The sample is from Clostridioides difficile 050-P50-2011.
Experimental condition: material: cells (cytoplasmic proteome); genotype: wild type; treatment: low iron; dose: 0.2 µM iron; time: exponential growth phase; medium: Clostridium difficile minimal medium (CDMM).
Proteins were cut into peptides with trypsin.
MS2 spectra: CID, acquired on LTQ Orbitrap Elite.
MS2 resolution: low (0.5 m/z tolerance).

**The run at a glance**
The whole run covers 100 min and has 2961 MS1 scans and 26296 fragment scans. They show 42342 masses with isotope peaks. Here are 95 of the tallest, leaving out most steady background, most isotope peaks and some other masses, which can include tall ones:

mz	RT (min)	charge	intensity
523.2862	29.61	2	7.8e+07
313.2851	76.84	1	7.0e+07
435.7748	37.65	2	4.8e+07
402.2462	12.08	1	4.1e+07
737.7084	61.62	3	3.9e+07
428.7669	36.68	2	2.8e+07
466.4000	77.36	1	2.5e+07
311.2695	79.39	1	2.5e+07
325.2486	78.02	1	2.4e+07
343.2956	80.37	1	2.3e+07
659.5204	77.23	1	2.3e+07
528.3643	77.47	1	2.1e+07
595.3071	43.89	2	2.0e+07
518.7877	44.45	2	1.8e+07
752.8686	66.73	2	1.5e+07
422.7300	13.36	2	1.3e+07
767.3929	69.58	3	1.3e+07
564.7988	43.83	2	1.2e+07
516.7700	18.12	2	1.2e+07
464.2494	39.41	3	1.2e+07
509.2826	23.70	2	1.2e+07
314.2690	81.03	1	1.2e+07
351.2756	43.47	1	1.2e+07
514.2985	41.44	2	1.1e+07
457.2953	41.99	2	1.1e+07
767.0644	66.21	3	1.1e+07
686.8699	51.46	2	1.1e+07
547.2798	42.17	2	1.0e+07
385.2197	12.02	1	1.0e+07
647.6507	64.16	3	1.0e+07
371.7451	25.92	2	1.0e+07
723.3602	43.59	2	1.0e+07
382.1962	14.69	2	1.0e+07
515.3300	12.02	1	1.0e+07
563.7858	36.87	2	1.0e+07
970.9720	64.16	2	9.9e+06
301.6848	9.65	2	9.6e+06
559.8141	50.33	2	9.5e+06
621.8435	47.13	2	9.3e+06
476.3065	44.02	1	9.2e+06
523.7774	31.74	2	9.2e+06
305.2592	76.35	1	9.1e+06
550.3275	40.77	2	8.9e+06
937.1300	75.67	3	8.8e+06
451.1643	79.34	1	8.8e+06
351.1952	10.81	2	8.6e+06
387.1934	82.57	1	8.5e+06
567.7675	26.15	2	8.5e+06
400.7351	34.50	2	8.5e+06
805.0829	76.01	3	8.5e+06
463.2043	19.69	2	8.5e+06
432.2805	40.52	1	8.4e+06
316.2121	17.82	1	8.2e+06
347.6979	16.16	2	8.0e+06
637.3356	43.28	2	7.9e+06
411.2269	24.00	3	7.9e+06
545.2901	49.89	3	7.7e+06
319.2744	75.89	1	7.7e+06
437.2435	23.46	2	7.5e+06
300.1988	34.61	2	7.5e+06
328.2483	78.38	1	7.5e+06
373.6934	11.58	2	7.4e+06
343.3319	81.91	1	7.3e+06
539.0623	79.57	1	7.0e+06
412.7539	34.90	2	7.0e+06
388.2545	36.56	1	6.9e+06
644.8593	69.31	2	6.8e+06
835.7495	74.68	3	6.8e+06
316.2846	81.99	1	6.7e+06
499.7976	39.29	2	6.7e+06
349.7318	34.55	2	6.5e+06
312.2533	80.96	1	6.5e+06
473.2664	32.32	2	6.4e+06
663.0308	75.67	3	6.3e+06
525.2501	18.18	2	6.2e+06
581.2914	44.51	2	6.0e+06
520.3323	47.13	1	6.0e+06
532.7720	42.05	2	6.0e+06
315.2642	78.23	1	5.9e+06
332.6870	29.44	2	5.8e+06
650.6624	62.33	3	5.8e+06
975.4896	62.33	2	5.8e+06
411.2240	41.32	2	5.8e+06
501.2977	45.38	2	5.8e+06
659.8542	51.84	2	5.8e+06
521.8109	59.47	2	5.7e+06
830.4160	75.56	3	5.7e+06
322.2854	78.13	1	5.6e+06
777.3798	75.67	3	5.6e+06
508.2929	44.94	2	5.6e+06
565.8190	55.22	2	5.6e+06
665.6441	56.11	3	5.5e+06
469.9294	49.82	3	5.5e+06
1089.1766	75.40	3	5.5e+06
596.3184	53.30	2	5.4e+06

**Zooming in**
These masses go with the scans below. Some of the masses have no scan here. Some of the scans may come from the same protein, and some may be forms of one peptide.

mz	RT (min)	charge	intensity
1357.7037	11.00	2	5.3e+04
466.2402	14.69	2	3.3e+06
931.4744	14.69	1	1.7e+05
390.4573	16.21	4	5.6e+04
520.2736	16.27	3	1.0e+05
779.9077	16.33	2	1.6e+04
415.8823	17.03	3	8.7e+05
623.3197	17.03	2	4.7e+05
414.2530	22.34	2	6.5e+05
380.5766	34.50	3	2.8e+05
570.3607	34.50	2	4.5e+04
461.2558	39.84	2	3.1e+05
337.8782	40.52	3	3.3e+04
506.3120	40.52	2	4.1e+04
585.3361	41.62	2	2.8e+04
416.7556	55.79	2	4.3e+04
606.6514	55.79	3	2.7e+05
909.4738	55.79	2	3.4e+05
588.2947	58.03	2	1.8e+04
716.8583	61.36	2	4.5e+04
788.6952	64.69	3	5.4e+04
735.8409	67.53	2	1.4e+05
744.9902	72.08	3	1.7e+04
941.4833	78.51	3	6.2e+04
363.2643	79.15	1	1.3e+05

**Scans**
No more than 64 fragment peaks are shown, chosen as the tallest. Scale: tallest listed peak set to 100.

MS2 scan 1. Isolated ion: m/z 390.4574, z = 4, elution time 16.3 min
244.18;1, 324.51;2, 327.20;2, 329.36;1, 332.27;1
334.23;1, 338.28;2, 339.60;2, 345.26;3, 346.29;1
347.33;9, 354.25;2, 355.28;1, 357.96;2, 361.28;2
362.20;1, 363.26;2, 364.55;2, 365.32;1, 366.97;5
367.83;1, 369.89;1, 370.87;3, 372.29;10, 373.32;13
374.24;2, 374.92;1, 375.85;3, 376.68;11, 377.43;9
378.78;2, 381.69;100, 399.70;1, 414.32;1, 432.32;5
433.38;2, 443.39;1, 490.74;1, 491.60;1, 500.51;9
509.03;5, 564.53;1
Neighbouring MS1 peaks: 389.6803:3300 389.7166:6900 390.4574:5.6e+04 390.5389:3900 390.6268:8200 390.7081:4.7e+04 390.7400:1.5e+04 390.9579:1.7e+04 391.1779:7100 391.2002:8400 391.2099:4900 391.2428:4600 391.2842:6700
Assignment: ANKEGKLEEQSTPK, confident
Interpreted peaks:
244.18;1 [?], 324.51;2 [?], 327.20;2 [?], 329.36;1 [?], 332.27;1 [?]
334.23;1 [?], 338.28;2 [?], 339.60;2 [?], 345.26;3 [?], 346.29;1 [?]
347.33;9 [?], 354.25;2 [?], 355.28;1 [?], 357.96;2 [?], 361.28;2 [?]
362.20;1 [?], 363.26;2 [?], 364.55;2 [?], 365.32;1 [?], 366.97;5 [?]
367.83;1 [?], 369.89;1 [?], 370.87;3 [?], 372.29;10 [?], 373.32;13 [y10 3+]
374.24;2 [?], 374.92;1 [?], 375.85;3 [?], 376.68;11 [b10 3+], 377.43;9 [?]
378.78;2 [?], 381.69;100 [?], 399.70;1 [?], 414.32;1 [?], 432.32;5 [y4]
433.38;2 [?], 443.39;1 [?], 490.74;1 [?], 491.60;1 [?], 500.51;9 [b9 2+]
509.03;5 [?], 564.53;1 [?]

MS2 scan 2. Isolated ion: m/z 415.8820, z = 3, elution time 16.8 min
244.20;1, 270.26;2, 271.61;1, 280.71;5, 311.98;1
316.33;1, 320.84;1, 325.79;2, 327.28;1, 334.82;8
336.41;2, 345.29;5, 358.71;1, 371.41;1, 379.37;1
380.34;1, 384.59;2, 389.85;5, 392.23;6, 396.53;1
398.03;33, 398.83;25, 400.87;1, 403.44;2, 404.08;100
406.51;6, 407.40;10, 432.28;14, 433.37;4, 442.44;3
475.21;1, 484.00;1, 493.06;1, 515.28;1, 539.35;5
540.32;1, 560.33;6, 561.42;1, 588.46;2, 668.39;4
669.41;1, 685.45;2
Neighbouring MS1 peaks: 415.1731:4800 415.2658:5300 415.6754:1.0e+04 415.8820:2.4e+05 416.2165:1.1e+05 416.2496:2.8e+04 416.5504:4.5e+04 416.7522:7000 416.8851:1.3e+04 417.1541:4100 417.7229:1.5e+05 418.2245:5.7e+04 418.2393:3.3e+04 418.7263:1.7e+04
Assignment: EGKLEEQSTPK, probable
Interpreted peaks:
244.20;1 [?], 270.26;2 [?], 271.61;1 [?], 280.71;5 [y5 2+], 311.98;1 [?]
316.33;1 [?], 320.84;1 [?], 325.79;2 [?], 327.28;1 [?], 334.82;8 [b6-H2O 2+]
336.41;2 [?], 345.29;5 [?], 358.71;1 [?], 371.41;1 [?], 379.37;1 [?]
380.34;1 [?], 384.59;2 [?], 389.85;5 [?], 392.23;6 [?], 396.53;1 [?]
398.03;33 [?], 398.83;25 [?], 400.87;1 [?], 403.44;2 [?], 404.08;100 [?]
406.51;6 [?], 407.40;10 [b7 2+], 432.28;14 [y4], 433.37;4 [y4 13C], 442.44;3 [?]
475.21;1 [?], 484.00;1 [?], 493.06;1 [?], 515.28;1 [?], 539.35;5 [b5-H2O]
540.32;1 [b5-H2O 13C], 560.33;6 [y5], 561.42;1 [y5 13C], 588.46;2 [?], 668.39;4 [b6-H2O]
669.41;1 [b6-H2O 13C], 685.45;2 [?]

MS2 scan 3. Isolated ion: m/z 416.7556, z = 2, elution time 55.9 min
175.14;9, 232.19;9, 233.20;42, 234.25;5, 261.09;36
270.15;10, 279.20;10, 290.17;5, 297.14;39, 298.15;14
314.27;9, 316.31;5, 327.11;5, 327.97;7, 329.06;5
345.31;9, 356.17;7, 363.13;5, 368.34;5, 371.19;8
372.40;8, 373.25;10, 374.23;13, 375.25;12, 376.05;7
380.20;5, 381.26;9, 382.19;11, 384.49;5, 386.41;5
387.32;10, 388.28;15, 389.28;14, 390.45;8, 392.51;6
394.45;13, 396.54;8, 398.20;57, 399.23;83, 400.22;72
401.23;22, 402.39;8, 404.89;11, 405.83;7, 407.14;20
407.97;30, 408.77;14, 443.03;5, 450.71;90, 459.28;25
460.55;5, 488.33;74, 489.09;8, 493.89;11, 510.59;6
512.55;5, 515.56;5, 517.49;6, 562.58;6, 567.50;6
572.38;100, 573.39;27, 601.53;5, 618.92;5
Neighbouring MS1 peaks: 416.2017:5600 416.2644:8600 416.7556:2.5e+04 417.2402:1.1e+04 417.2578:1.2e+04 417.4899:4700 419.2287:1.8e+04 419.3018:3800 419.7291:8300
Assignment: LFINIGR, possible
Interpreted peaks:
175.14;9 [y1], 232.19;9 [y2], 233.20;42 [a2], 234.25;5 [?], 261.09;36 [b2]
270.15;10 [?], 279.20;10 [?], 290.17;5 [?], 297.14;39 [?], 298.15;14 [?]
314.27;9 [?], 316.31;5 [?], 327.11;5 [?], 327.97;7 [?], 329.06;5 [?]
345.31;9 [y3], 356.17;7 [b3-H2O], 363.13;5 [?], 368.34;5 [?], 371.19;8 [?]
372.40;8 [?], 373.25;10 [?], 374.23;13 [b3], 375.25;12 [?], 376.05;7 [?]
380.20;5 [?], 381.26;9 [?], 382.19;11 [?], 384.49;5 [?], 386.41;5 [?]
387.32;10 [?], 388.28;15 [?], 389.28;14 [?], 390.45;8 [?], 392.51;6 [?]
394.45;13 [?], 396.54;8 [?], 398.20;57 [?], 399.23;83 [?], 400.22;72 [?]
401.23;22 [?], 402.39;8 [?], 404.89;11 [?], 405.83;7 [?], 407.14;20 [?]
407.97;30 [parent-H2O 2+], 408.77;14 [?], 443.03;5 [?], 450.71;90 [?], 459.28;25 [y4]
460.55;5 [?], 488.33;74 [b4], 489.09;8 [?], 493.89;11 [?], 510.59;6 [?]
512.55;5 [?], 515.56;5 [?], 517.49;6 [?], 562.58;6 [?], 567.50;6 [?]
572.38;100 [y5], 573.39;27 [y5 13C], 601.53;5 [b5], 618.92;5 [?]

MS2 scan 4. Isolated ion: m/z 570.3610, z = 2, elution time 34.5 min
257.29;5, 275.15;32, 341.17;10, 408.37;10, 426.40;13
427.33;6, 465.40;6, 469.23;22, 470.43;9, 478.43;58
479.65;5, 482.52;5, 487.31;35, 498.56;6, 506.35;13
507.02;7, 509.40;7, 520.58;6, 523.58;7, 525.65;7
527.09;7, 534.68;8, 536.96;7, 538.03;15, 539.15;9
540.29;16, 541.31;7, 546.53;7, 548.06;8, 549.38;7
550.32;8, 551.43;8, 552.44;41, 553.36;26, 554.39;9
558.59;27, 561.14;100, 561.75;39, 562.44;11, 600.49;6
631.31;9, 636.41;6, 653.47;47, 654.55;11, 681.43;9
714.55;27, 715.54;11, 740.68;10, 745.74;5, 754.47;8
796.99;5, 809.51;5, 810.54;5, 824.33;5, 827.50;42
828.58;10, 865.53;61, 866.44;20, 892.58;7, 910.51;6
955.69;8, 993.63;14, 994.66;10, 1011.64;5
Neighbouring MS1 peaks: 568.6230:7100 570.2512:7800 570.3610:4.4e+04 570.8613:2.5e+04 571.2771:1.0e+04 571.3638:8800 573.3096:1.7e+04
Assignment: ALKLNIPDKK, confident
Interpreted peaks:
257.29;5 [y2-H2O], 275.15;32 [y2], 341.17;10 [?], 408.37;10 [b4-H2O], 426.40;13 [b4]
427.33;6 [?], 465.40;6 [?], 469.23;22 [y4-H2O or y8-H2O 2+], 470.43;9 [?], 478.43;58 [y8 2+]
479.65;5 [?], 482.52;5 [?], 487.31;35 [y4], 498.56;6 [?], 506.35;13 [?]
507.02;7 [?], 509.40;7 [?], 520.58;6 [?], 523.58;7 [?], 525.65;7 [?]
527.09;7 [?], 534.68;8 [?], 536.96;7 [?], 538.03;15 [?], 539.15;9 [?]
540.29;16 [b5], 541.31;7 [b5 13C], 546.53;7 [?], 548.06;8 [?], 549.38;7 [?]
550.32;8 [?], 551.43;8 [?], 552.44;41 [?], 553.36;26 [?], 554.39;9 [?]
558.59;27 [?], 561.14;100 [parent-H2O 2+], 561.75;39 [?], 562.44;11 [?], 600.49;6 [y5]
631.31;9 [?], 636.41;6 [b6-NH3], 653.47;47 [b6], 654.55;11 [b6 13C], 681.43;9 [?]
714.55;27 [y6], 715.54;11 [y6 13C], 740.68;10 [?], 745.74;5 [?], 754.47;8 [?]
796.99;5 [?], 809.51;5 [y7-H2O], 810.54;5 [y7-NH3], 824.33;5 [?], 827.50;42 [y7]
828.58;10 [y7 13C], 865.53;61 [b8], 866.44;20 [b8 13C], 892.58;7 [?], 910.51;6 [?]
955.69;8 [y8], 993.63;14 [b9], 994.66;10 [b9 13C], 1011.64;5 [?]

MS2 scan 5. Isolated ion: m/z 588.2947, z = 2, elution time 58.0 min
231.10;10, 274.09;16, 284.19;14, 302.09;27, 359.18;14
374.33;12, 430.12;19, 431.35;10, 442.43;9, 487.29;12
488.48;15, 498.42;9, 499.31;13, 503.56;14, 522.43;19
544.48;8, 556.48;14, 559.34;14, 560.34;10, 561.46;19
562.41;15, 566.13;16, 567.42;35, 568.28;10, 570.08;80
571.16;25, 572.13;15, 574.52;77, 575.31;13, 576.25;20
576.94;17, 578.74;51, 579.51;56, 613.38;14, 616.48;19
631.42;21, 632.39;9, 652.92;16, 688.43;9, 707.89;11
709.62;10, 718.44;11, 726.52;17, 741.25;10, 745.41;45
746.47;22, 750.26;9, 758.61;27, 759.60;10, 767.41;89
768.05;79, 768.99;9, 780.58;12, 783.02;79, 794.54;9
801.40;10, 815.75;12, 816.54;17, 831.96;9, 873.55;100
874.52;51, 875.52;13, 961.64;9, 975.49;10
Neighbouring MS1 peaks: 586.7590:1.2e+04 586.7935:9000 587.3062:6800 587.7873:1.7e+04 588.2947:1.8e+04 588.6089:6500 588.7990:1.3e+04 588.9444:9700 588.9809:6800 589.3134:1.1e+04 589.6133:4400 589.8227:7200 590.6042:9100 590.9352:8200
Assignment: DWGAEELNLK via the M+1 peak, confident
Interpreted peaks:
231.10;10 [?], 274.09;16 [a2], 284.19;14 [b2-H2O], 302.09;27 [b2], 359.18;14 [b3]
374.33;12 [y3], 430.12;19 [b4], 431.35;10 [?], 442.43;9 [?], 487.29;12 [y4]
488.48;15 [?], 498.42;9 [?], 499.31;13 [?], 503.56;14 [?], 522.43;19 [?]
544.48;8 [?], 556.48;14 [?], 559.34;14 [b5], 560.34;10 [?], 561.46;19 [?]
562.41;15 [?], 566.13;16 [?], 567.42;35 [?], 568.28;10 [?], 570.08;80 [?]
571.16;25 [?], 572.13;15 [?], 574.52;77 [?], 575.31;13 [?], 576.25;20 [?]
576.94;17 [?], 578.74;51 [parent-H2O 2+], 579.51;56 [?], 613.38;14 [?], 616.48;19 [y5]
631.42;21 [?], 632.39;9 [?], 652.92;16 [?], 688.43;9 [b6], 707.89;11 [?]
709.62;10 [?], 718.44;11 [?], 726.52;17 [?], 741.25;10 [?], 745.41;45 [y6]
746.47;22 [y6 13C], 750.26;9 [?], 758.61;27 [?], 759.60;10 [?], 767.41;89 [?]
768.05;79 [?], 768.99;9 [?], 780.58;12 [?], 783.02;79 [?], 794.54;9 [?]
801.40;10 [b7], 815.75;12 [?], 816.54;17 [y7], 831.96;9 [?], 873.55;100 [y8]
874.52;51 [y8 13C], 875.52;13 [?], 961.64;9 [?], 975.49;10 [?]

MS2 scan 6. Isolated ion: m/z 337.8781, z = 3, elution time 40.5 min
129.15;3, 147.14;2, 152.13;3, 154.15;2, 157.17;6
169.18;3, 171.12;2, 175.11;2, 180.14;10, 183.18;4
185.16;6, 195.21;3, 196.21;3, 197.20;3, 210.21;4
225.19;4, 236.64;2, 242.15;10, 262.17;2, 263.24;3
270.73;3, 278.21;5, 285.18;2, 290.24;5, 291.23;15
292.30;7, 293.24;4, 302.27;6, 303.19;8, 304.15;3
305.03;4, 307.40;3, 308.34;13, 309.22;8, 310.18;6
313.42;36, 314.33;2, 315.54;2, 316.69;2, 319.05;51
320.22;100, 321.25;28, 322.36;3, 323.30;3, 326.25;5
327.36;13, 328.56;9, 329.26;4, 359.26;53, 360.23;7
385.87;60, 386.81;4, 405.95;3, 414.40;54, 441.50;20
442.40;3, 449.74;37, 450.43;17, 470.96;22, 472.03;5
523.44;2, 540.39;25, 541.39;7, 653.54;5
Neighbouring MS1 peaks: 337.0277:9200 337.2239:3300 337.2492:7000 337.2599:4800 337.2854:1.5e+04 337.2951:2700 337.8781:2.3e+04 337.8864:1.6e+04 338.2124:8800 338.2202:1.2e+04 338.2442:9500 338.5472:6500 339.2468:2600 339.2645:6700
Relative to scan 4, this peptide measures about 128.09 Da lighter. Recurring here: scan 4's b5 and b6. Moved by the same mass, divided by the ion's charge: scan 4's y2 to 147.14 (y1 here), y4 to 359.26 (y3 here), y8 2+ to 414.40 (y7 2+ here).
Assignment: ALKLNIPDK, confident
Interpreted peaks:
129.15;3 [?], 147.14;2 [y1], 152.13;3 [?], 154.15;2 [?], 157.17;6 [?]
169.18;3 [?], 171.12;2 [?], 175.11;2 [?], 180.14;10 [y3 2+], 183.18;4 [?]
185.16;6 [b2], 195.21;3 [?], 196.21;3 [?], 197.20;3 [?], 210.21;4 [?]
225.19;4 [?], 236.64;2 [?], 242.15;10 [?], 262.17;2 [y2], 263.24;3 [?]
270.73;3 [?], 278.21;5 [?], 285.18;2 [?], 290.24;5 [?], 291.23;15 [?]
292.30;7 [?], 293.24;4 [?], 302.27;6 [?], 303.19;8 [?], 304.15;3 [?]
305.03;4 [?], 307.40;3 [?], 308.34;13 [?], 309.22;8 [?], 310.18;6 [?]
313.42;36 [b3], 314.33;2 [?], 315.54;2 [?], 316.69;2 [?], 319.05;51 [?]
320.22;100 [?], 321.25;28 [?], 322.36;3 [?], 323.30;3 [?], 326.25;5 [?]
327.36;13 [b6 2+], 328.56;9 [?], 329.26;4 [?], 359.26;53 [y3], 360.23;7 [y3 13C]
385.87;60 [?], 386.81;4 [?], 405.95;3 [?], 414.40;54 [y7 2+], 441.50;20 [?]
442.40;3 [?], 449.74;37 [?], 450.43;17 [?], 470.96;22 [y8 2+], 472.03;5 [?]
523.44;2 [?], 540.39;25 [b5], 541.39;7 [b5 13C], 653.54;5 [b6]

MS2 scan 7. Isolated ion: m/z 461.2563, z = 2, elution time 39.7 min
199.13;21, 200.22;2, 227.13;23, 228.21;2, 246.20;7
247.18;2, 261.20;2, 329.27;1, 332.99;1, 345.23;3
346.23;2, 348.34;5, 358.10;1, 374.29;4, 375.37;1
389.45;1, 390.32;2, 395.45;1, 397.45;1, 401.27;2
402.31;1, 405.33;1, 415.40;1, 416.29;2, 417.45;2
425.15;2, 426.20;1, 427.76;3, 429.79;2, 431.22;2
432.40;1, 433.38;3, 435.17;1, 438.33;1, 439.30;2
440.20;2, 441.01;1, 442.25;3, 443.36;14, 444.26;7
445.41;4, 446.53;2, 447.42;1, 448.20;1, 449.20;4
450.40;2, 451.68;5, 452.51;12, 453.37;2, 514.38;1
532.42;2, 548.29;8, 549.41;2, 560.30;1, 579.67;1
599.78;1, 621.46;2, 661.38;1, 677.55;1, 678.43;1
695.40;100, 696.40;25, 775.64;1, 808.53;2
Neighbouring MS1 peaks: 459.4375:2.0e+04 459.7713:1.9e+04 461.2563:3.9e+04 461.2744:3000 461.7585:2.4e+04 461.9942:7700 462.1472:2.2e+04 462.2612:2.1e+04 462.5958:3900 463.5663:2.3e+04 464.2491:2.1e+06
Assignment: LIFSAENK, confident
Interpreted peaks:
199.13;21 [a2], 200.22;2 [?], 227.13;23 [b2], 228.21;2 [?], 246.20;7 [?]
247.18;2 [?], 261.20;2 [y2], 329.27;1 [?], 332.99;1 [?], 345.23;3 [?]
346.23;2 [?], 348.34;5 [y6 2+], 358.10;1 [?], 374.29;4 [b3], 375.37;1 [b3 13C]
389.45;1 [?], 390.32;2 [y3], 395.45;1 [?], 397.45;1 [?], 401.27;2 [?]
402.31;1 [?], 405.33;1 [?], 415.40;1 [?], 416.29;2 [?], 417.45;2 [?]
425.15;2 [?], 426.20;1 [?], 427.76;3 [?], 429.79;2 [?], 431.22;2 [?]
432.40;1 [?], 433.38;3 [a4], 435.17;1 [?], 438.33;1 [?], 439.30;2 [?]
440.20;2 [?], 441.01;1 [?], 442.25;3 [?], 443.36;14 [b4-H2O], 444.26;7 [?]
445.41;4 [?], 446.53;2 [?], 447.42;1 [?], 448.20;1 [?], 449.20;4 [?]
450.40;2 [?], 451.68;5 [?], 452.51;12 [parent-H2O 2+], 453.37;2 [?], 514.38;1 [?]
532.42;2 [?], 548.29;8 [y5], 549.41;2 [y5 13C], 560.30;1 [?], 579.67;1 [?]
599.78;1 [?], 621.46;2 [?], 661.38;1 [?], 677.55;1 [?], 678.43;1 [?]
695.40;100 [y6], 696.40;25 [y6 13C], 775.64;1 [?], 808.53;2 [?]

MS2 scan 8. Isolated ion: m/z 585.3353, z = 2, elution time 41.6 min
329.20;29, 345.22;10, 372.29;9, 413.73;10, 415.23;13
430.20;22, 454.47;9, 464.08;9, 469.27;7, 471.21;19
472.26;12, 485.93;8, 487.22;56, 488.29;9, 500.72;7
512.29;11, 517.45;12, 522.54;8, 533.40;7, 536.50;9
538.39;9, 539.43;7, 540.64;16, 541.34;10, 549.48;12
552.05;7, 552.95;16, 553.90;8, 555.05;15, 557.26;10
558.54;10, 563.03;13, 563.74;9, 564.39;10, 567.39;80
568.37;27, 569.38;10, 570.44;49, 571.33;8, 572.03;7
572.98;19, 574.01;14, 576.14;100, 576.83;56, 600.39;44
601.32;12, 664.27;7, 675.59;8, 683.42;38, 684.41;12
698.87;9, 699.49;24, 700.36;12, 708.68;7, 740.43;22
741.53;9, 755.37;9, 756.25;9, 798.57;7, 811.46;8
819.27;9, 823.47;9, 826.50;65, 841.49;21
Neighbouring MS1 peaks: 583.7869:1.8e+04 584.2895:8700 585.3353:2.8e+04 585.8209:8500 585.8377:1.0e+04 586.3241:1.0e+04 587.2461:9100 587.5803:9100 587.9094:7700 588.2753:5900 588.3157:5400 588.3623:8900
Assignment: SGVQVVIGTPGR, confident
Interpreted peaks:
329.20;29 [y3], 345.22;10 [?], 372.29;9 [b4], 413.73;10 [?], 415.23;13 [?]
430.20;22 [y4], 454.47;9 [?], 464.08;9 [?], 469.27;7 [y5-H2O], 471.21;19 [b5]
472.26;12 [?], 485.93;8 [?], 487.22;56 [y5], 488.29;9 [y5 13C], 500.72;7 [?]
512.29;11 [?], 517.45;12 [?], 522.54;8 [?], 533.40;7 [?], 536.50;9 [?]
538.39;9 [?], 539.43;7 [?], 540.64;16 [?], 541.34;10 [?], 549.48;12 [?]
552.05;7 [?], 552.95;16 [?], 553.90;8 [?], 555.05;15 [?], 557.26;10 [?]
558.54;10 [?], 563.03;13 [?], 563.74;9 [?], 564.39;10 [?], 567.39;80 [?]
568.37;27 [?], 569.38;10 [?], 570.44;49 [b6], 571.33;8 [b6 13C], 572.03;7 [?]
572.98;19 [?], 574.01;14 [?], 576.14;100 [parent-H2O 2+], 576.83;56 [?], 600.39;44 [y6]
601.32;12 [y6 13C], 664.27;7 [?], 675.59;8 [?], 683.42;38 [b7], 684.41;12 [b7 13C]
698.87;9 [?], 699.49;24 [y7], 700.36;12 [y7 13C], 708.68;7 [?], 740.43;22 [b8]
741.53;9 [b8 13C], 755.37;9 [?], 756.25;9 [?], 798.57;7 [y8], 811.46;8 [?]
819.27;9 [?], 823.47;9 [b9-H2O], 826.50;65 [?], 841.49;21 [b9]

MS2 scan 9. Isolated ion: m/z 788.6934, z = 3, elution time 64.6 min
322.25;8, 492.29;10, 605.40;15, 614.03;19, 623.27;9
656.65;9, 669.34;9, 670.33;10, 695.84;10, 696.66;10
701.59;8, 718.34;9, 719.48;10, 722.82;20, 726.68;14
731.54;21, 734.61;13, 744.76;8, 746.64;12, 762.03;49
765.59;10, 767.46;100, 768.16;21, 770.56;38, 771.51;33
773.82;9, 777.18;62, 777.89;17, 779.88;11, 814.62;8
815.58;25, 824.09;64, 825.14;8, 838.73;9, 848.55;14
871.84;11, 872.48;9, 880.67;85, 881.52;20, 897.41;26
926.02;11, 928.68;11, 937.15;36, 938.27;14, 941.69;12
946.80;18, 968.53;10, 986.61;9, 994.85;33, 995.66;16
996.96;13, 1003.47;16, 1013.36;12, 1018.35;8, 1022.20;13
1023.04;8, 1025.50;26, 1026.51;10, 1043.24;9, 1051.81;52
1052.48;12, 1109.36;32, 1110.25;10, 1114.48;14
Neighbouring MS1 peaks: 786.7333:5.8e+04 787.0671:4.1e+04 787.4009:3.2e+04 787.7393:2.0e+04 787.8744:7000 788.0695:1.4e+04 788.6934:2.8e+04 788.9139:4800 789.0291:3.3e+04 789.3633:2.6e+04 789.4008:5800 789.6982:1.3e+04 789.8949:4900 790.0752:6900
Assignment: M[Oxidation]DNDLINAAHDLGANNM[Oxidation]TVFR, confident
Interpreted peaks:
322.25;8 [y2], 492.29;10 [b4], 605.40;15 [?], 614.03;19 [b11 2+], 623.27;9 [?]
656.65;9 [?], 669.34;9 [y5], 670.33;10 [b12 2+], 695.84;10 [y12 2+], 696.66;10 [?]
701.59;8 [?], 718.34;9 [b6], 719.48;10 [?], 722.82;20 [?], 726.68;14 [?]
731.54;21 [y13 2+], 734.61;13 [b14 2+], 744.76;8 [?], 746.64;12 [?], 762.03;49 [?]
765.59;10 [?], 767.46;100 [?], 768.16;21 [?], 770.56;38 [?], 771.51;33 [?]
773.82;9 [?], 777.18;62 [?], 777.89;17 [?], 779.88;11 [?], 814.62;8 [?]
815.58;25 [?], 824.09;64 [y15 2+], 825.14;8 [?], 838.73;9 [?], 848.55;14 [b16 2+]
871.84;11 [?], 872.48;9 [?], 880.67;85 [y16 2+], 881.52;20 [?], 897.41;26 [y7]
926.02;11 [?], 928.68;11 [?], 937.15;36 [y17 2+], 938.27;14 [?], 941.69;12 [?]
946.80;18 [?], 968.53;10 [y8], 986.61;9 [?], 994.85;33 [y18 2+], 995.66;16 [?]
996.96;13 [?], 1003.47;16 [?], 1013.36;12 [?], 1018.35;8 [?], 1022.20;13 [b19 2+]
1023.04;8 [?], 1025.50;26 [y9], 1026.51;10 [y9 13C], 1043.24;9 [?], 1051.81;52 [y19 2+]
1052.48;12 [?], 1109.36;32 [y20 2+], 1110.25;10 [?], 1114.48;14 [?]

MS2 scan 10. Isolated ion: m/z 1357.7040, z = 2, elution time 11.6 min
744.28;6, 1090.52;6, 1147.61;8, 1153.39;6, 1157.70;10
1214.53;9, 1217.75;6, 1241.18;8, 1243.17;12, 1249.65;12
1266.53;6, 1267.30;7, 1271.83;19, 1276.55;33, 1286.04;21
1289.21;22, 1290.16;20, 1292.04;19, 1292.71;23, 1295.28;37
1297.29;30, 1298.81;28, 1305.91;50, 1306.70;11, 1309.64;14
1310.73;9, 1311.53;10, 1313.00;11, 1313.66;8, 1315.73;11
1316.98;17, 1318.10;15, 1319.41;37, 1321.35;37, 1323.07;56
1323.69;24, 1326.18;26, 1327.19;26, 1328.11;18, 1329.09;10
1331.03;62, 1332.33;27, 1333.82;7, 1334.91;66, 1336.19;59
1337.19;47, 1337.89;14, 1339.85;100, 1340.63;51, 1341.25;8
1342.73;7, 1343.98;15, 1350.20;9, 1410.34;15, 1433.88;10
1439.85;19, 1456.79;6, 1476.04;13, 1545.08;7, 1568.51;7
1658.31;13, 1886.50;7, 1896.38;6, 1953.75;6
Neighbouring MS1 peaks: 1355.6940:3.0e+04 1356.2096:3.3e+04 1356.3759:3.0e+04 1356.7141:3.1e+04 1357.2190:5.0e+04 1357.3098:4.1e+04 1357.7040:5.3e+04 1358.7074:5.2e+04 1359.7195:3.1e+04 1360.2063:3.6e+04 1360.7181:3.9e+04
Assignment: none found

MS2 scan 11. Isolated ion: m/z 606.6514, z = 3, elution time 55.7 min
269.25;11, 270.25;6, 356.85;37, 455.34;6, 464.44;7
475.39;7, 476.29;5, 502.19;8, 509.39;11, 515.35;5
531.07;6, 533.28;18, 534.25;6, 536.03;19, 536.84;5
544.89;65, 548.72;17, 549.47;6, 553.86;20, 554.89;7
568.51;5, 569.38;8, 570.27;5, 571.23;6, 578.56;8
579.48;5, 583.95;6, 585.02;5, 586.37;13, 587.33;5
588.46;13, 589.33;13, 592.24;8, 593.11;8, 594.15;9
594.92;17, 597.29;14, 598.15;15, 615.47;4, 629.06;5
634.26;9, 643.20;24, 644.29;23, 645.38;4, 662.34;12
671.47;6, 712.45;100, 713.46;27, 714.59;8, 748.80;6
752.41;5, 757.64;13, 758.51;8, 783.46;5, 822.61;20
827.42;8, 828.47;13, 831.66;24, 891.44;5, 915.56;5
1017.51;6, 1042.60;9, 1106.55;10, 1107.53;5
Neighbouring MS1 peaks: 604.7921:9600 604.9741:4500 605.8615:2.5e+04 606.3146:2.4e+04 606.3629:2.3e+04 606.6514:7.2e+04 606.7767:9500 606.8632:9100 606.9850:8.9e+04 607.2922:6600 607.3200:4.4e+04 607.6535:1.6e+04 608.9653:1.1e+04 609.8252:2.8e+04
Assignment: GVFSNESGLGSAPIAAAAAK, confident
Interpreted peaks:
269.25;11 [?], 270.25;6 [?], 356.85;37 [y8 2+], 455.34;6 [?], 464.44;7 [y11 2+]
475.39;7 [?], 476.29;5 [?], 502.19;8 [y6], 509.39;11 [b11-H2O 2+], 515.35;5 [?]
531.07;6 [?], 533.28;18 [?], 534.25;6 [?], 536.03;19 [?], 536.84;5 [?]
544.89;65 [b12-H2O 2+], 548.72;17 [?], 549.47;6 [?], 553.86;20 [b12 2+], 554.89;7 [?]
568.51;5 [?], 569.38;8 [?], 570.27;5 [?], 571.23;6 [?], 578.56;8 [?]
579.48;5 [?], 583.95;6 [?], 585.02;5 [?], 586.37;13 [?], 587.33;5 [?]
588.46;13 [?], 589.33;13 [?], 592.24;8 [?], 593.11;8 [?], 594.15;9 [?]
594.92;17 [?], 597.29;14 [y7-H2O], 598.15;15 [?], 615.47;4 [y7], 629.06;5 [?]
634.26;9 [b6], 643.20;24 [?], 644.29;23 [?], 645.38;4 [?], 662.34;12 [?]
671.47;6 [?], 712.45;100 [y8], 713.46;27 [y8 13C], 714.59;8 [?], 748.80;6 [?]
752.41;5 [?], 757.64;13 [?], 758.51;8 [?], 783.46;5 [y9], 822.61;20 [y18-H2O 2+]
827.42;8 [?], 828.47;13 [?], 831.66;24 [y18 2+], 891.44;5 [b9], 915.56;5 [?]
1017.51;6 [b11-H2O], 1042.60;9 [?], 1106.55;10 [b12], 1107.53;5 [b12 13C]

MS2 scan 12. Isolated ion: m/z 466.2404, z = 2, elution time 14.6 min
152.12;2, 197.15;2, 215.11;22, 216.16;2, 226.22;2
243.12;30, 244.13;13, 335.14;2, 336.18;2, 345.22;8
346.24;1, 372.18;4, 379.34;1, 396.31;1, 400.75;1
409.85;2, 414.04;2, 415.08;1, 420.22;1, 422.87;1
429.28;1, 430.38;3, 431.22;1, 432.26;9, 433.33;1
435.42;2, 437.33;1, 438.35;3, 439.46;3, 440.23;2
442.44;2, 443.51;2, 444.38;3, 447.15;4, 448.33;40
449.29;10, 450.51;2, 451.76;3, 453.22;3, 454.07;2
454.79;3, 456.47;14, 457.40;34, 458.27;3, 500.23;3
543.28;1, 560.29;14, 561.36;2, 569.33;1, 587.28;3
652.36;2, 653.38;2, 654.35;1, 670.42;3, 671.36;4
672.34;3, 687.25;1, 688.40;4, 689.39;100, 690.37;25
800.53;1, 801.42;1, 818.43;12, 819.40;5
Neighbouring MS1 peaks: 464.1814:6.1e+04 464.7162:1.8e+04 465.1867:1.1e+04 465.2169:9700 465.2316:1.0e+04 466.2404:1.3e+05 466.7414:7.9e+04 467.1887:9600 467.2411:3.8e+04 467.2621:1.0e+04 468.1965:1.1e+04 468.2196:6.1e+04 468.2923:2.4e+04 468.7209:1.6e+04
Assignment: LEEQSTPK, confident
Interpreted peaks:
152.12;2 [?], 197.15;2 [?], 215.11;22 [a2], 216.16;2 [?], 226.22;2 [?]
243.12;30 [b2], 244.13;13 [y2], 335.14;2 [?], 336.18;2 [?], 345.22;8 [y3]
346.24;1 [?], 372.18;4 [b3], 379.34;1 [?], 396.31;1 [?], 400.75;1 [?]
409.85;2 [?], 414.04;2 [?], 415.08;1 [?], 420.22;1 [?], 422.87;1 [?]
429.28;1 [?], 430.38;3 [?], 431.22;1 [?], 432.26;9 [y4], 433.33;1 [y4 13C]
435.42;2 [?], 437.33;1 [?], 438.35;3 [?], 439.46;3 [?], 440.23;2 [?]
442.44;2 [?], 443.51;2 [?], 444.38;3 [?], 447.15;4 [?], 448.33;40 [?]
449.29;10 [?], 450.51;2 [?], 451.76;3 [?], 453.22;3 [?], 454.07;2 [?]
454.79;3 [?], 456.47;14 [?], 457.40;34 [parent-H2O 2+], 458.27;3 [?], 500.23;3 [b4]
543.28;1 [?], 560.29;14 [y5], 561.36;2 [y5 13C], 569.33;1 [?], 587.28;3 [b5]
652.36;2 [?], 653.38;2 [?], 654.35;1 [?], 670.42;3 [b6-H2O], 671.36;4 [?]
672.34;3 [?], 687.25;1 [?], 688.40;4 [b6], 689.39;100 [y6], 690.37;25 [y6 13C]
800.53;1 [?], 801.42;1 [?], 818.43;12 [y7], 819.40;5 [y7 13C]

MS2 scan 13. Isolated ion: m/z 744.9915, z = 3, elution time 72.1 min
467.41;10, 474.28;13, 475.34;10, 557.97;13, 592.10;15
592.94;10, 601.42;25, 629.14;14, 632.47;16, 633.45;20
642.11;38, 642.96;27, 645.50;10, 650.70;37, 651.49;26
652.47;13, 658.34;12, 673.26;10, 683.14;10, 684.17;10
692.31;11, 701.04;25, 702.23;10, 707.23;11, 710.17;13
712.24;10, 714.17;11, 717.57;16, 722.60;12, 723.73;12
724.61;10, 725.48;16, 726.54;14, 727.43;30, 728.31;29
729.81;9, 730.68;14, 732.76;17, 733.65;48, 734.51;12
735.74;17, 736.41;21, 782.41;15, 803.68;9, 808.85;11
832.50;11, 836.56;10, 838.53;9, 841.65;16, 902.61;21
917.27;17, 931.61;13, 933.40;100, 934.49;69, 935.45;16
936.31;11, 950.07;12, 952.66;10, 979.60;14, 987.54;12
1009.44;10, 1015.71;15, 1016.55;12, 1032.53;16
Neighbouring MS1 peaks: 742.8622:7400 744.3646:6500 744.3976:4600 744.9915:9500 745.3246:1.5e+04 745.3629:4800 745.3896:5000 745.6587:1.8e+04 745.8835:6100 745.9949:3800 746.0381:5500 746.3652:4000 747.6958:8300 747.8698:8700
Assignment: DM[Oxidation]KDFEAM[Oxidation]NSVWDAWVEK, probable
Interpreted peaks:
467.41;10 [?], 474.28;13 [?], 475.34;10 [?], 557.97;13 [b9 2+], 592.10;15 [?]
592.94;10 [?], 601.42;25 [b10 2+], 629.14;14 [?], 632.47;16 [y5], 633.45;20 [?]
642.11;38 [?], 642.96;27 [?], 645.50;10 [?], 650.70;37 [b11 2+], 651.49;26 [?]
652.47;13 [?], 658.34;12 [?], 673.26;10 [?], 683.14;10 [?], 684.17;10 [?]
692.31;11 [?], 701.04;25 [?], 702.23;10 [?], 707.23;11 [?], 710.17;13 [?]
712.24;10 [?], 714.17;11 [?], 717.57;16 [?], 722.60;12 [?], 723.73;12 [?]
724.61;10 [?], 725.48;16 [?], 726.54;14 [?], 727.43;30 [?], 728.31;29 [?]
729.81;9 [?], 730.68;14 [?], 732.76;17 [?], 733.65;48 [?], 734.51;12 [?]
735.74;17 [?], 736.41;21 [?], 782.41;15 [b6], 803.68;9 [?], 808.85;11 [?]
832.50;11 [?], 836.56;10 [?], 838.53;9 [?], 841.65;16 [?], 902.61;21 [?]
917.27;17 [?], 931.61;13 [?], 933.40;100 [y7], 934.49;69 [y7 13C], 935.45;16 [?]
936.31;11 [?], 950.07;12 [?], 952.66;10 [?], 979.60;14 [b16 2+], 987.54;12 [?]
1009.44;10 [?], 1015.71;15 [?], 1016.55;12 [?], 1032.53;16 [y8]

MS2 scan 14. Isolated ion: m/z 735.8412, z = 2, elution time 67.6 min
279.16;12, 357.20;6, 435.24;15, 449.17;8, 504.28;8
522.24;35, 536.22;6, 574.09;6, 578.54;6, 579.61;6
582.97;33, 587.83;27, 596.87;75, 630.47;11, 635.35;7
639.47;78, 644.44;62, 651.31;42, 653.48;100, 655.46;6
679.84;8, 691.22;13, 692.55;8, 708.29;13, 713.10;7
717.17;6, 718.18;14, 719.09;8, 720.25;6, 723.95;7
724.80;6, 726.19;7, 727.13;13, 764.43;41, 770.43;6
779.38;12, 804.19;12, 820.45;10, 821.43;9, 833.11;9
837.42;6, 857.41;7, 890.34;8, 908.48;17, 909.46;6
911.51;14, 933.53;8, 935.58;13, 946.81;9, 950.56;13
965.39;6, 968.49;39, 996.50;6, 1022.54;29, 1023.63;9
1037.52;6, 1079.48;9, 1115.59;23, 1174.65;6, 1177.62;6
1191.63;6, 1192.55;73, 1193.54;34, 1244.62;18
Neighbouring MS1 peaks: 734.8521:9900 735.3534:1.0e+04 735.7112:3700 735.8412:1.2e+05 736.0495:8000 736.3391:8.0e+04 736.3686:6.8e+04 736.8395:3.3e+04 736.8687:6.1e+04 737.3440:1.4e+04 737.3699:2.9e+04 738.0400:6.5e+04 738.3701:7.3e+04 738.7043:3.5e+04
Assignment: FGDESDKEGGGLLF, confident
Interpreted peaks:
279.16;12 [y2], 357.20;6 [?], 435.24;15 [?], 449.17;8 [b4], 504.28;8 [?]
522.24;35 [?], 536.22;6 [b5], 574.09;6 [?], 578.54;6 [?], 579.61;6 [?]
582.97;33 [?], 587.83;27 [?], 596.87;75 [b12 2+], 630.47;11 [?], 635.35;7 [?]
639.47;78 [?], 644.44;62 [?], 651.31;42 [b6], 653.48;100 [b13 2+ or y13-H2O 2+], 655.46;6 [?]
679.84;8 [?], 691.22;13 [?], 692.55;8 [y7], 708.29;13 [?], 713.10;7 [?]
717.17;6 [?], 718.18;14 [?], 719.09;8 [?], 720.25;6 [?], 723.95;7 [?]
724.80;6 [?], 726.19;7 [?], 727.13;13 [parent-H2O 2+], 764.43;41 [?], 770.43;6 [?]
779.38;12 [b7], 804.19;12 [?], 820.45;10 [y8], 821.43;9 [?], 833.11;9 [?]
837.42;6 [?], 857.41;7 [?], 890.34;8 [b8-H2O], 908.48;17 [b8], 909.46;6 [b8 13C]
911.51;14 [?], 933.53;8 [?], 935.58;13 [y9], 946.81;9 [?], 950.56;13 [?]
965.39;6 [b9], 968.49;39 [?], 996.50;6 [?], 1022.54;29 [y10], 1023.63;9 [y10 13C]
1037.52;6 [?], 1079.48;9 [b11], 1115.59;23 [?], 1174.65;6 [b12-H2O], 1177.62;6 [?]
1191.63;6 [?], 1192.55;73 [b12], 1193.54;34 [b12 13C], 1244.62;18 [?]

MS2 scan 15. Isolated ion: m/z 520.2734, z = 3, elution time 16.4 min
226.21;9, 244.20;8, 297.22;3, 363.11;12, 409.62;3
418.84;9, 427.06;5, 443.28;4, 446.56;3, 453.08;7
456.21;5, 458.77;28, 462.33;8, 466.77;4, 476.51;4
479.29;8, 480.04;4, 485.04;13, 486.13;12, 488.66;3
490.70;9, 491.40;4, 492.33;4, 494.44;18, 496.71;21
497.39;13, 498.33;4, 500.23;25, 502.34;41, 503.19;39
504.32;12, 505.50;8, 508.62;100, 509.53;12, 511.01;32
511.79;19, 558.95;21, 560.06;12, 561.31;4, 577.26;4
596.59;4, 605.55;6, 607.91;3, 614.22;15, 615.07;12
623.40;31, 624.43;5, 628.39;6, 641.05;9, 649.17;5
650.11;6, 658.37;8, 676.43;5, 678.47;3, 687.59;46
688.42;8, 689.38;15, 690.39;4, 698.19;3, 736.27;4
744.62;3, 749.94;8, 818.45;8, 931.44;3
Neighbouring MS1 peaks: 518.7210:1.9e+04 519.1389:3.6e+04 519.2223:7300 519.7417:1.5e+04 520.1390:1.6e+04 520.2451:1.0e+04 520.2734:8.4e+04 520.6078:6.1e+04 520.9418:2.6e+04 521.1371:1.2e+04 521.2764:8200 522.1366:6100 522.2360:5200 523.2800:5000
Compared with scan 12, this peptide measures about 627.33 Da heavier. The peaks in common include scan 12's y2, y6 and y7.
Assignment: ANKEGKLEEQSTPK, confident
Interpreted peaks:
226.21;9 [y2-H2O], 244.20;8 [y2], 297.22;3 [b3-NH3], 363.11;12 [?], 409.62;3 [?]
418.84;9 [?], 427.06;5 [?], 443.28;4 [b4], 446.56;3 [?], 453.08;7 [?]
456.21;5 [?], 458.77;28 [y12 3+], 462.33;8 [?], 466.77;4 [?], 476.51;4 [?]
479.29;8 [?], 480.04;4 [?], 485.04;13 [?], 486.13;12 [?], 488.66;3 [?]
490.70;9 [?], 491.40;4 [?], 492.33;4 [?], 494.44;18 [?], 496.71;21 [y13 3+]
497.39;13 [?], 498.33;4 [?], 500.23;25 [b5 or b9 2+], 502.34;41 [?], 503.19;39 [?]
504.32;12 [?], 505.50;8 [?], 508.62;100 [?], 509.53;12 [?], 511.01;32 [?]
511.79;19 [?], 558.95;21 [y10 2+], 560.06;12 [?], 561.31;4 [?], 577.26;4 [?]
596.59;4 [?], 605.55;6 [?], 607.91;3 [b11 2+], 614.22;15 [?], 615.07;12 [?]
623.40;31 [y11 2+], 624.43;5 [?], 628.39;6 [b6], 641.05;9 [?], 649.17;5 [?]
650.11;6 [?], 658.37;8 [b12 2+], 676.43;5 [?], 678.47;3 [?], 687.59;46 [y12 2+]
688.42;8 [?], 689.38;15 [y6], 690.39;4 [y6 13C], 698.19;3 [?], 736.27;4 [?]
744.62;3 [y13 2+], 749.94;8 [?], 818.45;8 [y7], 931.44;3 [y8]

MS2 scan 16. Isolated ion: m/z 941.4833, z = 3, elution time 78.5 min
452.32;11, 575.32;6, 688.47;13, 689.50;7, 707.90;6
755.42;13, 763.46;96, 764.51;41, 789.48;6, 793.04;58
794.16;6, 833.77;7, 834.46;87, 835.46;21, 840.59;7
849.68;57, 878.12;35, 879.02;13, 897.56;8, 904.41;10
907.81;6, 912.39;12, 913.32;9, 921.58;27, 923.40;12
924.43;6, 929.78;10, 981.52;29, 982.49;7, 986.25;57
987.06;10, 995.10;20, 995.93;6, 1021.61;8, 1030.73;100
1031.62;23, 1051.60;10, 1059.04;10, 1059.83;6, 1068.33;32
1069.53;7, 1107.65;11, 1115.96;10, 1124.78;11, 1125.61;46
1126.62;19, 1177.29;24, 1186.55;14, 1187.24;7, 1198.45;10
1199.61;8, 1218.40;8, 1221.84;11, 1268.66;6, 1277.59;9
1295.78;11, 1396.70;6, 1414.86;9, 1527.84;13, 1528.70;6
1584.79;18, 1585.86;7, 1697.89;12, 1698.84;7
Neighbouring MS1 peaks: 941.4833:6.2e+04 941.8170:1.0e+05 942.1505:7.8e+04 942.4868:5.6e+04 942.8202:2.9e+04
Assignment: VAVTGFITDFFDTLGIGSFAPTIAM[Oxidation]SK, confident
Interpreted peaks:
452.32;11 [y4], 575.32;6 [b6], 688.47;13 [b7], 689.50;7 [b7 13C], 707.90;6 [b13 2+]
755.42;13 [y15 2+ or b14-H2O 2+], 763.46;96 [y7], 764.51;41 [?], 789.48;6 [b8], 793.04;58 [b15 2+]
794.16;6 [?], 833.77;7 [?], 834.46;87 [y8], 835.46;21 [y8 13C], 840.59;7 [b16-H2O 2+]
849.68;57 [b16 2+], 878.12;35 [b17 2+], 879.02;13 [?], 897.56;8 [?], 904.41;10 [b9]
907.81;6 [?], 912.39;12 [b18-H2O 2+], 913.32;9 [?], 921.58;27 [b18 2+], 923.40;12 [?]
924.43;6 [?], 929.78;10 [?], 981.52;29 [y9], 982.49;7 [y9 13C], 986.25;57 [b19-H2O 2+]
987.06;10 [?], 995.10;20 [b19 2+], 995.93;6 [?], 1021.61;8 [b20-H2O 2+], 1030.73;100 [b20 2+]
1031.62;23 [?], 1051.60;10 [b10], 1059.04;10 [y20-H2O 2+], 1059.83;6 [?], 1068.33;32 [y20 2+]
1069.53;7 [?], 1107.65;11 [y11-H2O], 1115.96;10 [?], 1124.78;11 [y21 2+], 1125.61;46 [y11]
1126.62;19 [y11 13C], 1177.29;24 [b23-H2O 2+], 1186.55;14 [b23 2+], 1187.24;7 [?], 1198.45;10 [?]
1199.61;8 [?], 1218.40;8 [?], 1221.84;11 [b24 2+], 1268.66;6 [?], 1277.59;9 [y24 2+ or y13-H2O]
1295.78;11 [y13], 1396.70;6 [b13-H2O], 1414.86;9 [?], 1527.84;13 [b14], 1528.70;6 [b14 13C]
1584.79;18 [b15], 1585.86;7 [b15 13C], 1697.89;12 [b16], 1698.84;7 [b16 13C]

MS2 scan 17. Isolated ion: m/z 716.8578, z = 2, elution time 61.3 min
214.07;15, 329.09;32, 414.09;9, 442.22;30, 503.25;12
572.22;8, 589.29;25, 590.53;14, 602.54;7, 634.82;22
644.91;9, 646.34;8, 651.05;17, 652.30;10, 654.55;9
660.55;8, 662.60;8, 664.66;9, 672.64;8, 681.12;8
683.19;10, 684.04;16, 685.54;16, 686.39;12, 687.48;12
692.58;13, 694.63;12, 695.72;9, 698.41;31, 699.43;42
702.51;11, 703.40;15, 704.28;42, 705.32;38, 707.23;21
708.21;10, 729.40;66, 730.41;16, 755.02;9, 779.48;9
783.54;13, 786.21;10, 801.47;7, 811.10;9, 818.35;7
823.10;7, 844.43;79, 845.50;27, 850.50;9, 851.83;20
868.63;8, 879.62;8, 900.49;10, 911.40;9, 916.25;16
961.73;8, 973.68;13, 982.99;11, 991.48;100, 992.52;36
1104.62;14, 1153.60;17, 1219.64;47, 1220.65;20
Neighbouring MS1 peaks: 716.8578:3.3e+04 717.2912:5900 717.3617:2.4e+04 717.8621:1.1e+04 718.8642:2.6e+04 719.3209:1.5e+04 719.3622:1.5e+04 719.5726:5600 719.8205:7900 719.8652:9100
Assignment: NVDIFDPETNIR, confident
Interpreted peaks:
214.07;15 [b2], 329.09;32 [b3], 414.09;9 [?], 442.22;30 [b4], 503.25;12 [y4]
572.22;8 [b5-NH3], 589.29;25 [b5], 590.53;14 [?], 602.54;7 [?], 634.82;22 [?]
644.91;9 [?], 646.34;8 [?], 651.05;17 [?], 652.30;10 [?], 654.55;9 [?]
660.55;8 [?], 662.60;8 [?], 664.66;9 [?], 672.64;8 [?], 681.12;8 [?]
683.19;10 [?], 684.04;16 [?], 685.54;16 [?], 686.39;12 [?], 687.48;12 [?]
692.58;13 [?], 694.63;12 [?], 695.72;9 [?], 698.41;31 [?], 699.43;42 [?]
702.51;11 [?], 703.40;15 [?], 704.28;42 [b6], 705.32;38 [?], 707.23;21 [?]
708.21;10 [?], 729.40;66 [y6], 730.41;16 [y6 13C], 755.02;9 [?], 779.48;9 [?]
783.54;13 [?], 786.21;10 [?], 801.47;7 [b7], 811.10;9 [?], 818.35;7 [?]
823.10;7 [?], 844.43;79 [y7], 845.50;27 [y7 13C], 850.50;9 [?], 851.83;20 [?]
868.63;8 [?], 879.62;8 [?], 900.49;10 [?], 911.40;9 [?], 916.25;16 [?]
961.73;8 [?], 973.68;13 [?], 982.99;11 [?], 991.48;100 [y8], 992.52;36 [y8 13C]
1104.62;14 [y9], 1153.60;17 [?], 1219.64;47 [y10], 1220.65;20 [y10 13C]

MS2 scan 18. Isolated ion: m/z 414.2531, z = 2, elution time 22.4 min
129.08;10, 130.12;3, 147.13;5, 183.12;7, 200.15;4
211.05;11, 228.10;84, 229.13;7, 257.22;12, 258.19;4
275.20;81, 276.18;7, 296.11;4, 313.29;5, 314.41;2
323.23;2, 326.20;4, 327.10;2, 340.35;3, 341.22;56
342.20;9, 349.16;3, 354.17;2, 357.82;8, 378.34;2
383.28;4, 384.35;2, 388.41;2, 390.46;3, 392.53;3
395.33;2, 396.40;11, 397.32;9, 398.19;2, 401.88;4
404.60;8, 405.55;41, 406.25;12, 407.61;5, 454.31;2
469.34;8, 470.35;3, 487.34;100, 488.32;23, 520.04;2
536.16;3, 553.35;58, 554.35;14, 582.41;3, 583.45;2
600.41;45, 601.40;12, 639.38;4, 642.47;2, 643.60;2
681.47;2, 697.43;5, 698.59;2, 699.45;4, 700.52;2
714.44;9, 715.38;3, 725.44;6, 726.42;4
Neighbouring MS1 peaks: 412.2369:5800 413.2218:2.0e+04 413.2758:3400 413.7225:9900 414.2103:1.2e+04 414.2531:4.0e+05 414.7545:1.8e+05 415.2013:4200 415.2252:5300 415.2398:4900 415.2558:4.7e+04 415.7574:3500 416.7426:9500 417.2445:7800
Against scan 4, this peptide measures about 312.22 Da lighter. Shared peaks include scan 4's y2, y4, y5 and y6. Shifted by that mass: scan 4's b5 to 228.10 (b2 here), b6 to 341.22 (b3 here), b8 to 553.35 (b5 here), b9 to 681.47 (b6 here).
Assignment: LNIPDKK, confident
Interpreted peaks:
129.08;10 [y1-H2O], 130.12;3 [?], 147.13;5 [y1], 183.12;7 [?], 200.15;4 [a2]
211.05;11 [b2-NH3], 228.10;84 [b2], 229.13;7 [?], 257.22;12 [y2-H2O], 258.19;4 [?]
275.20;81 [y2], 276.18;7 [?], 296.11;4 [?], 313.29;5 [a3], 314.41;2 [?]
323.23;2 [b3-H2O], 326.20;4 [?], 327.10;2 [?], 340.35;3 [?], 341.22;56 [b3]
342.20;9 [?], 349.16;3 [?], 354.17;2 [?], 357.82;8 [?], 378.34;2 [?]
383.28;4 [?], 384.35;2 [?], 388.41;2 [?], 390.46;3 [?], 392.53;3 [?]
395.33;2 [?], 396.40;11 [?], 397.32;9 [?], 398.19;2 [?], 401.88;4 [?]
404.60;8 [?], 405.55;41 [parent-H2O 2+], 406.25;12 [?], 407.61;5 [?], 454.31;2 [?]
469.34;8 [y4-H2O], 470.35;3 [?], 487.34;100 [y4], 488.32;23 [y4 13C], 520.04;2 [?]
536.16;3 [?], 553.35;58 [b5], 554.35;14 [b5 13C], 582.41;3 [y5-H2O], 583.45;2 [?]
600.41;45 [y5], 601.40;12 [y5 13C], 639.38;4 [?], 642.47;2 [?], 643.60;2 [?]
681.47;2 [b6], 697.43;5 [y6-NH3], 698.59;2 [y6-NH3 13C], 699.45;4 [?], 700.52;2 [?]
714.44;9 [y6], 715.38;3 [y6 13C], 725.44;6 [?], 726.42;4 [?]

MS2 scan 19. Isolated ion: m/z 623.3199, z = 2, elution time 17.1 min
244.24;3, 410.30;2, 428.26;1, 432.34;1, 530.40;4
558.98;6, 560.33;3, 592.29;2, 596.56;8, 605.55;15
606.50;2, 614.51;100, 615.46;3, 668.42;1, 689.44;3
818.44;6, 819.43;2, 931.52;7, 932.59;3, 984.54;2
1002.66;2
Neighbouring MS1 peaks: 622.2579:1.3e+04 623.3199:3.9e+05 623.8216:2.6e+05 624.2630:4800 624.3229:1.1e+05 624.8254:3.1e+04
Relative to scan 15, this peptide measures about 313.17 Da lighter. Shared peaks include that scan's y2, y6, y7, y8 and y10 2+.
Assignment: EGKLEEQSTPK, confident
Interpreted peaks:
244.24;3 [y2], 410.30;2 [b4-H2O], 428.26;1 [?], 432.34;1 [y4], 530.40;4 [y9 2+]
558.98;6 [y10 2+], 560.33;3 [y5], 592.29;2 [?], 596.56;8 [?], 605.55;15 [?]
606.50;2 [?], 614.51;100 [parent-H2O 2+], 615.46;3 [?], 668.42;1 [b6-H2O], 689.44;3 [y6]
818.44;6 [y7], 819.43;2 [y7 13C], 931.52;7 [y8], 932.59;3 [y8 13C], 984.54;2 [b9-H2O]
1002.66;2 [?]

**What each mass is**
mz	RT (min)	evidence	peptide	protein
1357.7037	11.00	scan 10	unknown	-
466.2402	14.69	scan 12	LEEQSTPK	Probable membrane transporter protein (A0AAX3GYX8)
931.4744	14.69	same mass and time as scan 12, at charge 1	LEEQSTPK	Probable membrane transporter protein (A0AAX3GYX8)
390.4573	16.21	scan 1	ANKEGKLEEQSTPK	Probable membrane transporter protein (A0AAX3GYX8)
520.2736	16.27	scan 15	ANKEGKLEEQSTPK	Probable membrane transporter protein (A0AAX3GYX8)
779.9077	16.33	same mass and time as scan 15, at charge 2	ANKEGKLEEQSTPK	Probable membrane transporter protein (A0AAX3GYX8)
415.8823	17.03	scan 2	EGKLEEQSTPK	Probable membrane transporter protein (A0AAX3GYX8)
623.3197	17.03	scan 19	EGKLEEQSTPK	Probable membrane transporter protein (A0AAX3GYX8)
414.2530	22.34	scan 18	LNIPDKK	Probable membrane transporter protein (A0AAX3GYX8)
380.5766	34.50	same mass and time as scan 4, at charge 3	ALKLNIPDKK	Probable membrane transporter protein (A0AAX3GYX8)
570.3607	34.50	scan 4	ALKLNIPDKK	Probable membrane transporter protein (A0AAX3GYX8)
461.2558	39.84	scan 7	LIFSAENK	Sodium:alanine symporter (A0AB74R129)
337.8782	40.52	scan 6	ALKLNIPDK	Probable membrane transporter protein (A0AAX3GYX8)
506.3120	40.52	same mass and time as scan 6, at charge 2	ALKLNIPDK	Probable membrane transporter protein (A0AAX3GYX8)
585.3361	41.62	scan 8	SGVQVVIGTPGR	ATP-dependent RNA helicase CshA (A0AAX3H1L7)
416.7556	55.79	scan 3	LFINIGR (uncertain)	ATP-dependent RNA helicase CshA (A0AAX3H1L7), if the peptide is right
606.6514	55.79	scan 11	GVFSNESGLGSAPIAAAAAK	Sodium:alanine symporter (A0AB74R129)
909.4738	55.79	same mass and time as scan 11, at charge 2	GVFSNESGLGSAPIAAAAAK	Sodium:alanine symporter (A0AB74R129)
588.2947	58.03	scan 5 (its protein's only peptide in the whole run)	DWGAEELNLK via the M+1 peak	slt (rests on one peptide)
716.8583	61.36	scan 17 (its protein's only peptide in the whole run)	NVDIFDPETNIR	slt (rests on one peptide)
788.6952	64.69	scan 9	M[Oxidation]DNDLINAAHDLGANNM[Oxidation]TVFR	potB
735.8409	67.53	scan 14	FGDESDKEGGGLLF	potB
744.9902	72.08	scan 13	DM[Oxidation]KDFEAM[Oxidation]NSVWDAWVEK	Endoribonuclease (A0AB74QBR8)
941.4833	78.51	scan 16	VAVTGFITDFFDTLGIGSFAPTIAM[Oxidation]SK	Probable membrane transporter protein (A0AAX3GYX8)
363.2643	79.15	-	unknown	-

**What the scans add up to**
- Scans 1, 2, 4, 6, 12, 15, 16, 18 and 19: 7 peptides of Probable membrane transporter protein (SAMEA1710456_01502, A0AAX3GYX8). These scans cover residues 27-77 of its 293 residues.
- Scans 5 and 17: 2 peptides of Lytic transglycosylase-like protein (slt, A0AAX3GWJ8). These scans cover residues 85-106 of its 184 residues.
- Scans 7 and 11: 2 peptides of Sodium:alanine symporter (SAMEA1402366_01081, A0AB74R129). These scans cover residues 48-55 and 272-291 of its 455 residues.
- Scans 9 and 14: 2 peptides of ABC transporter spermidine/putrescine permease (potB, A0AAX3H132). These scans cover residues 167-187 and 265-278 of its 278 residues.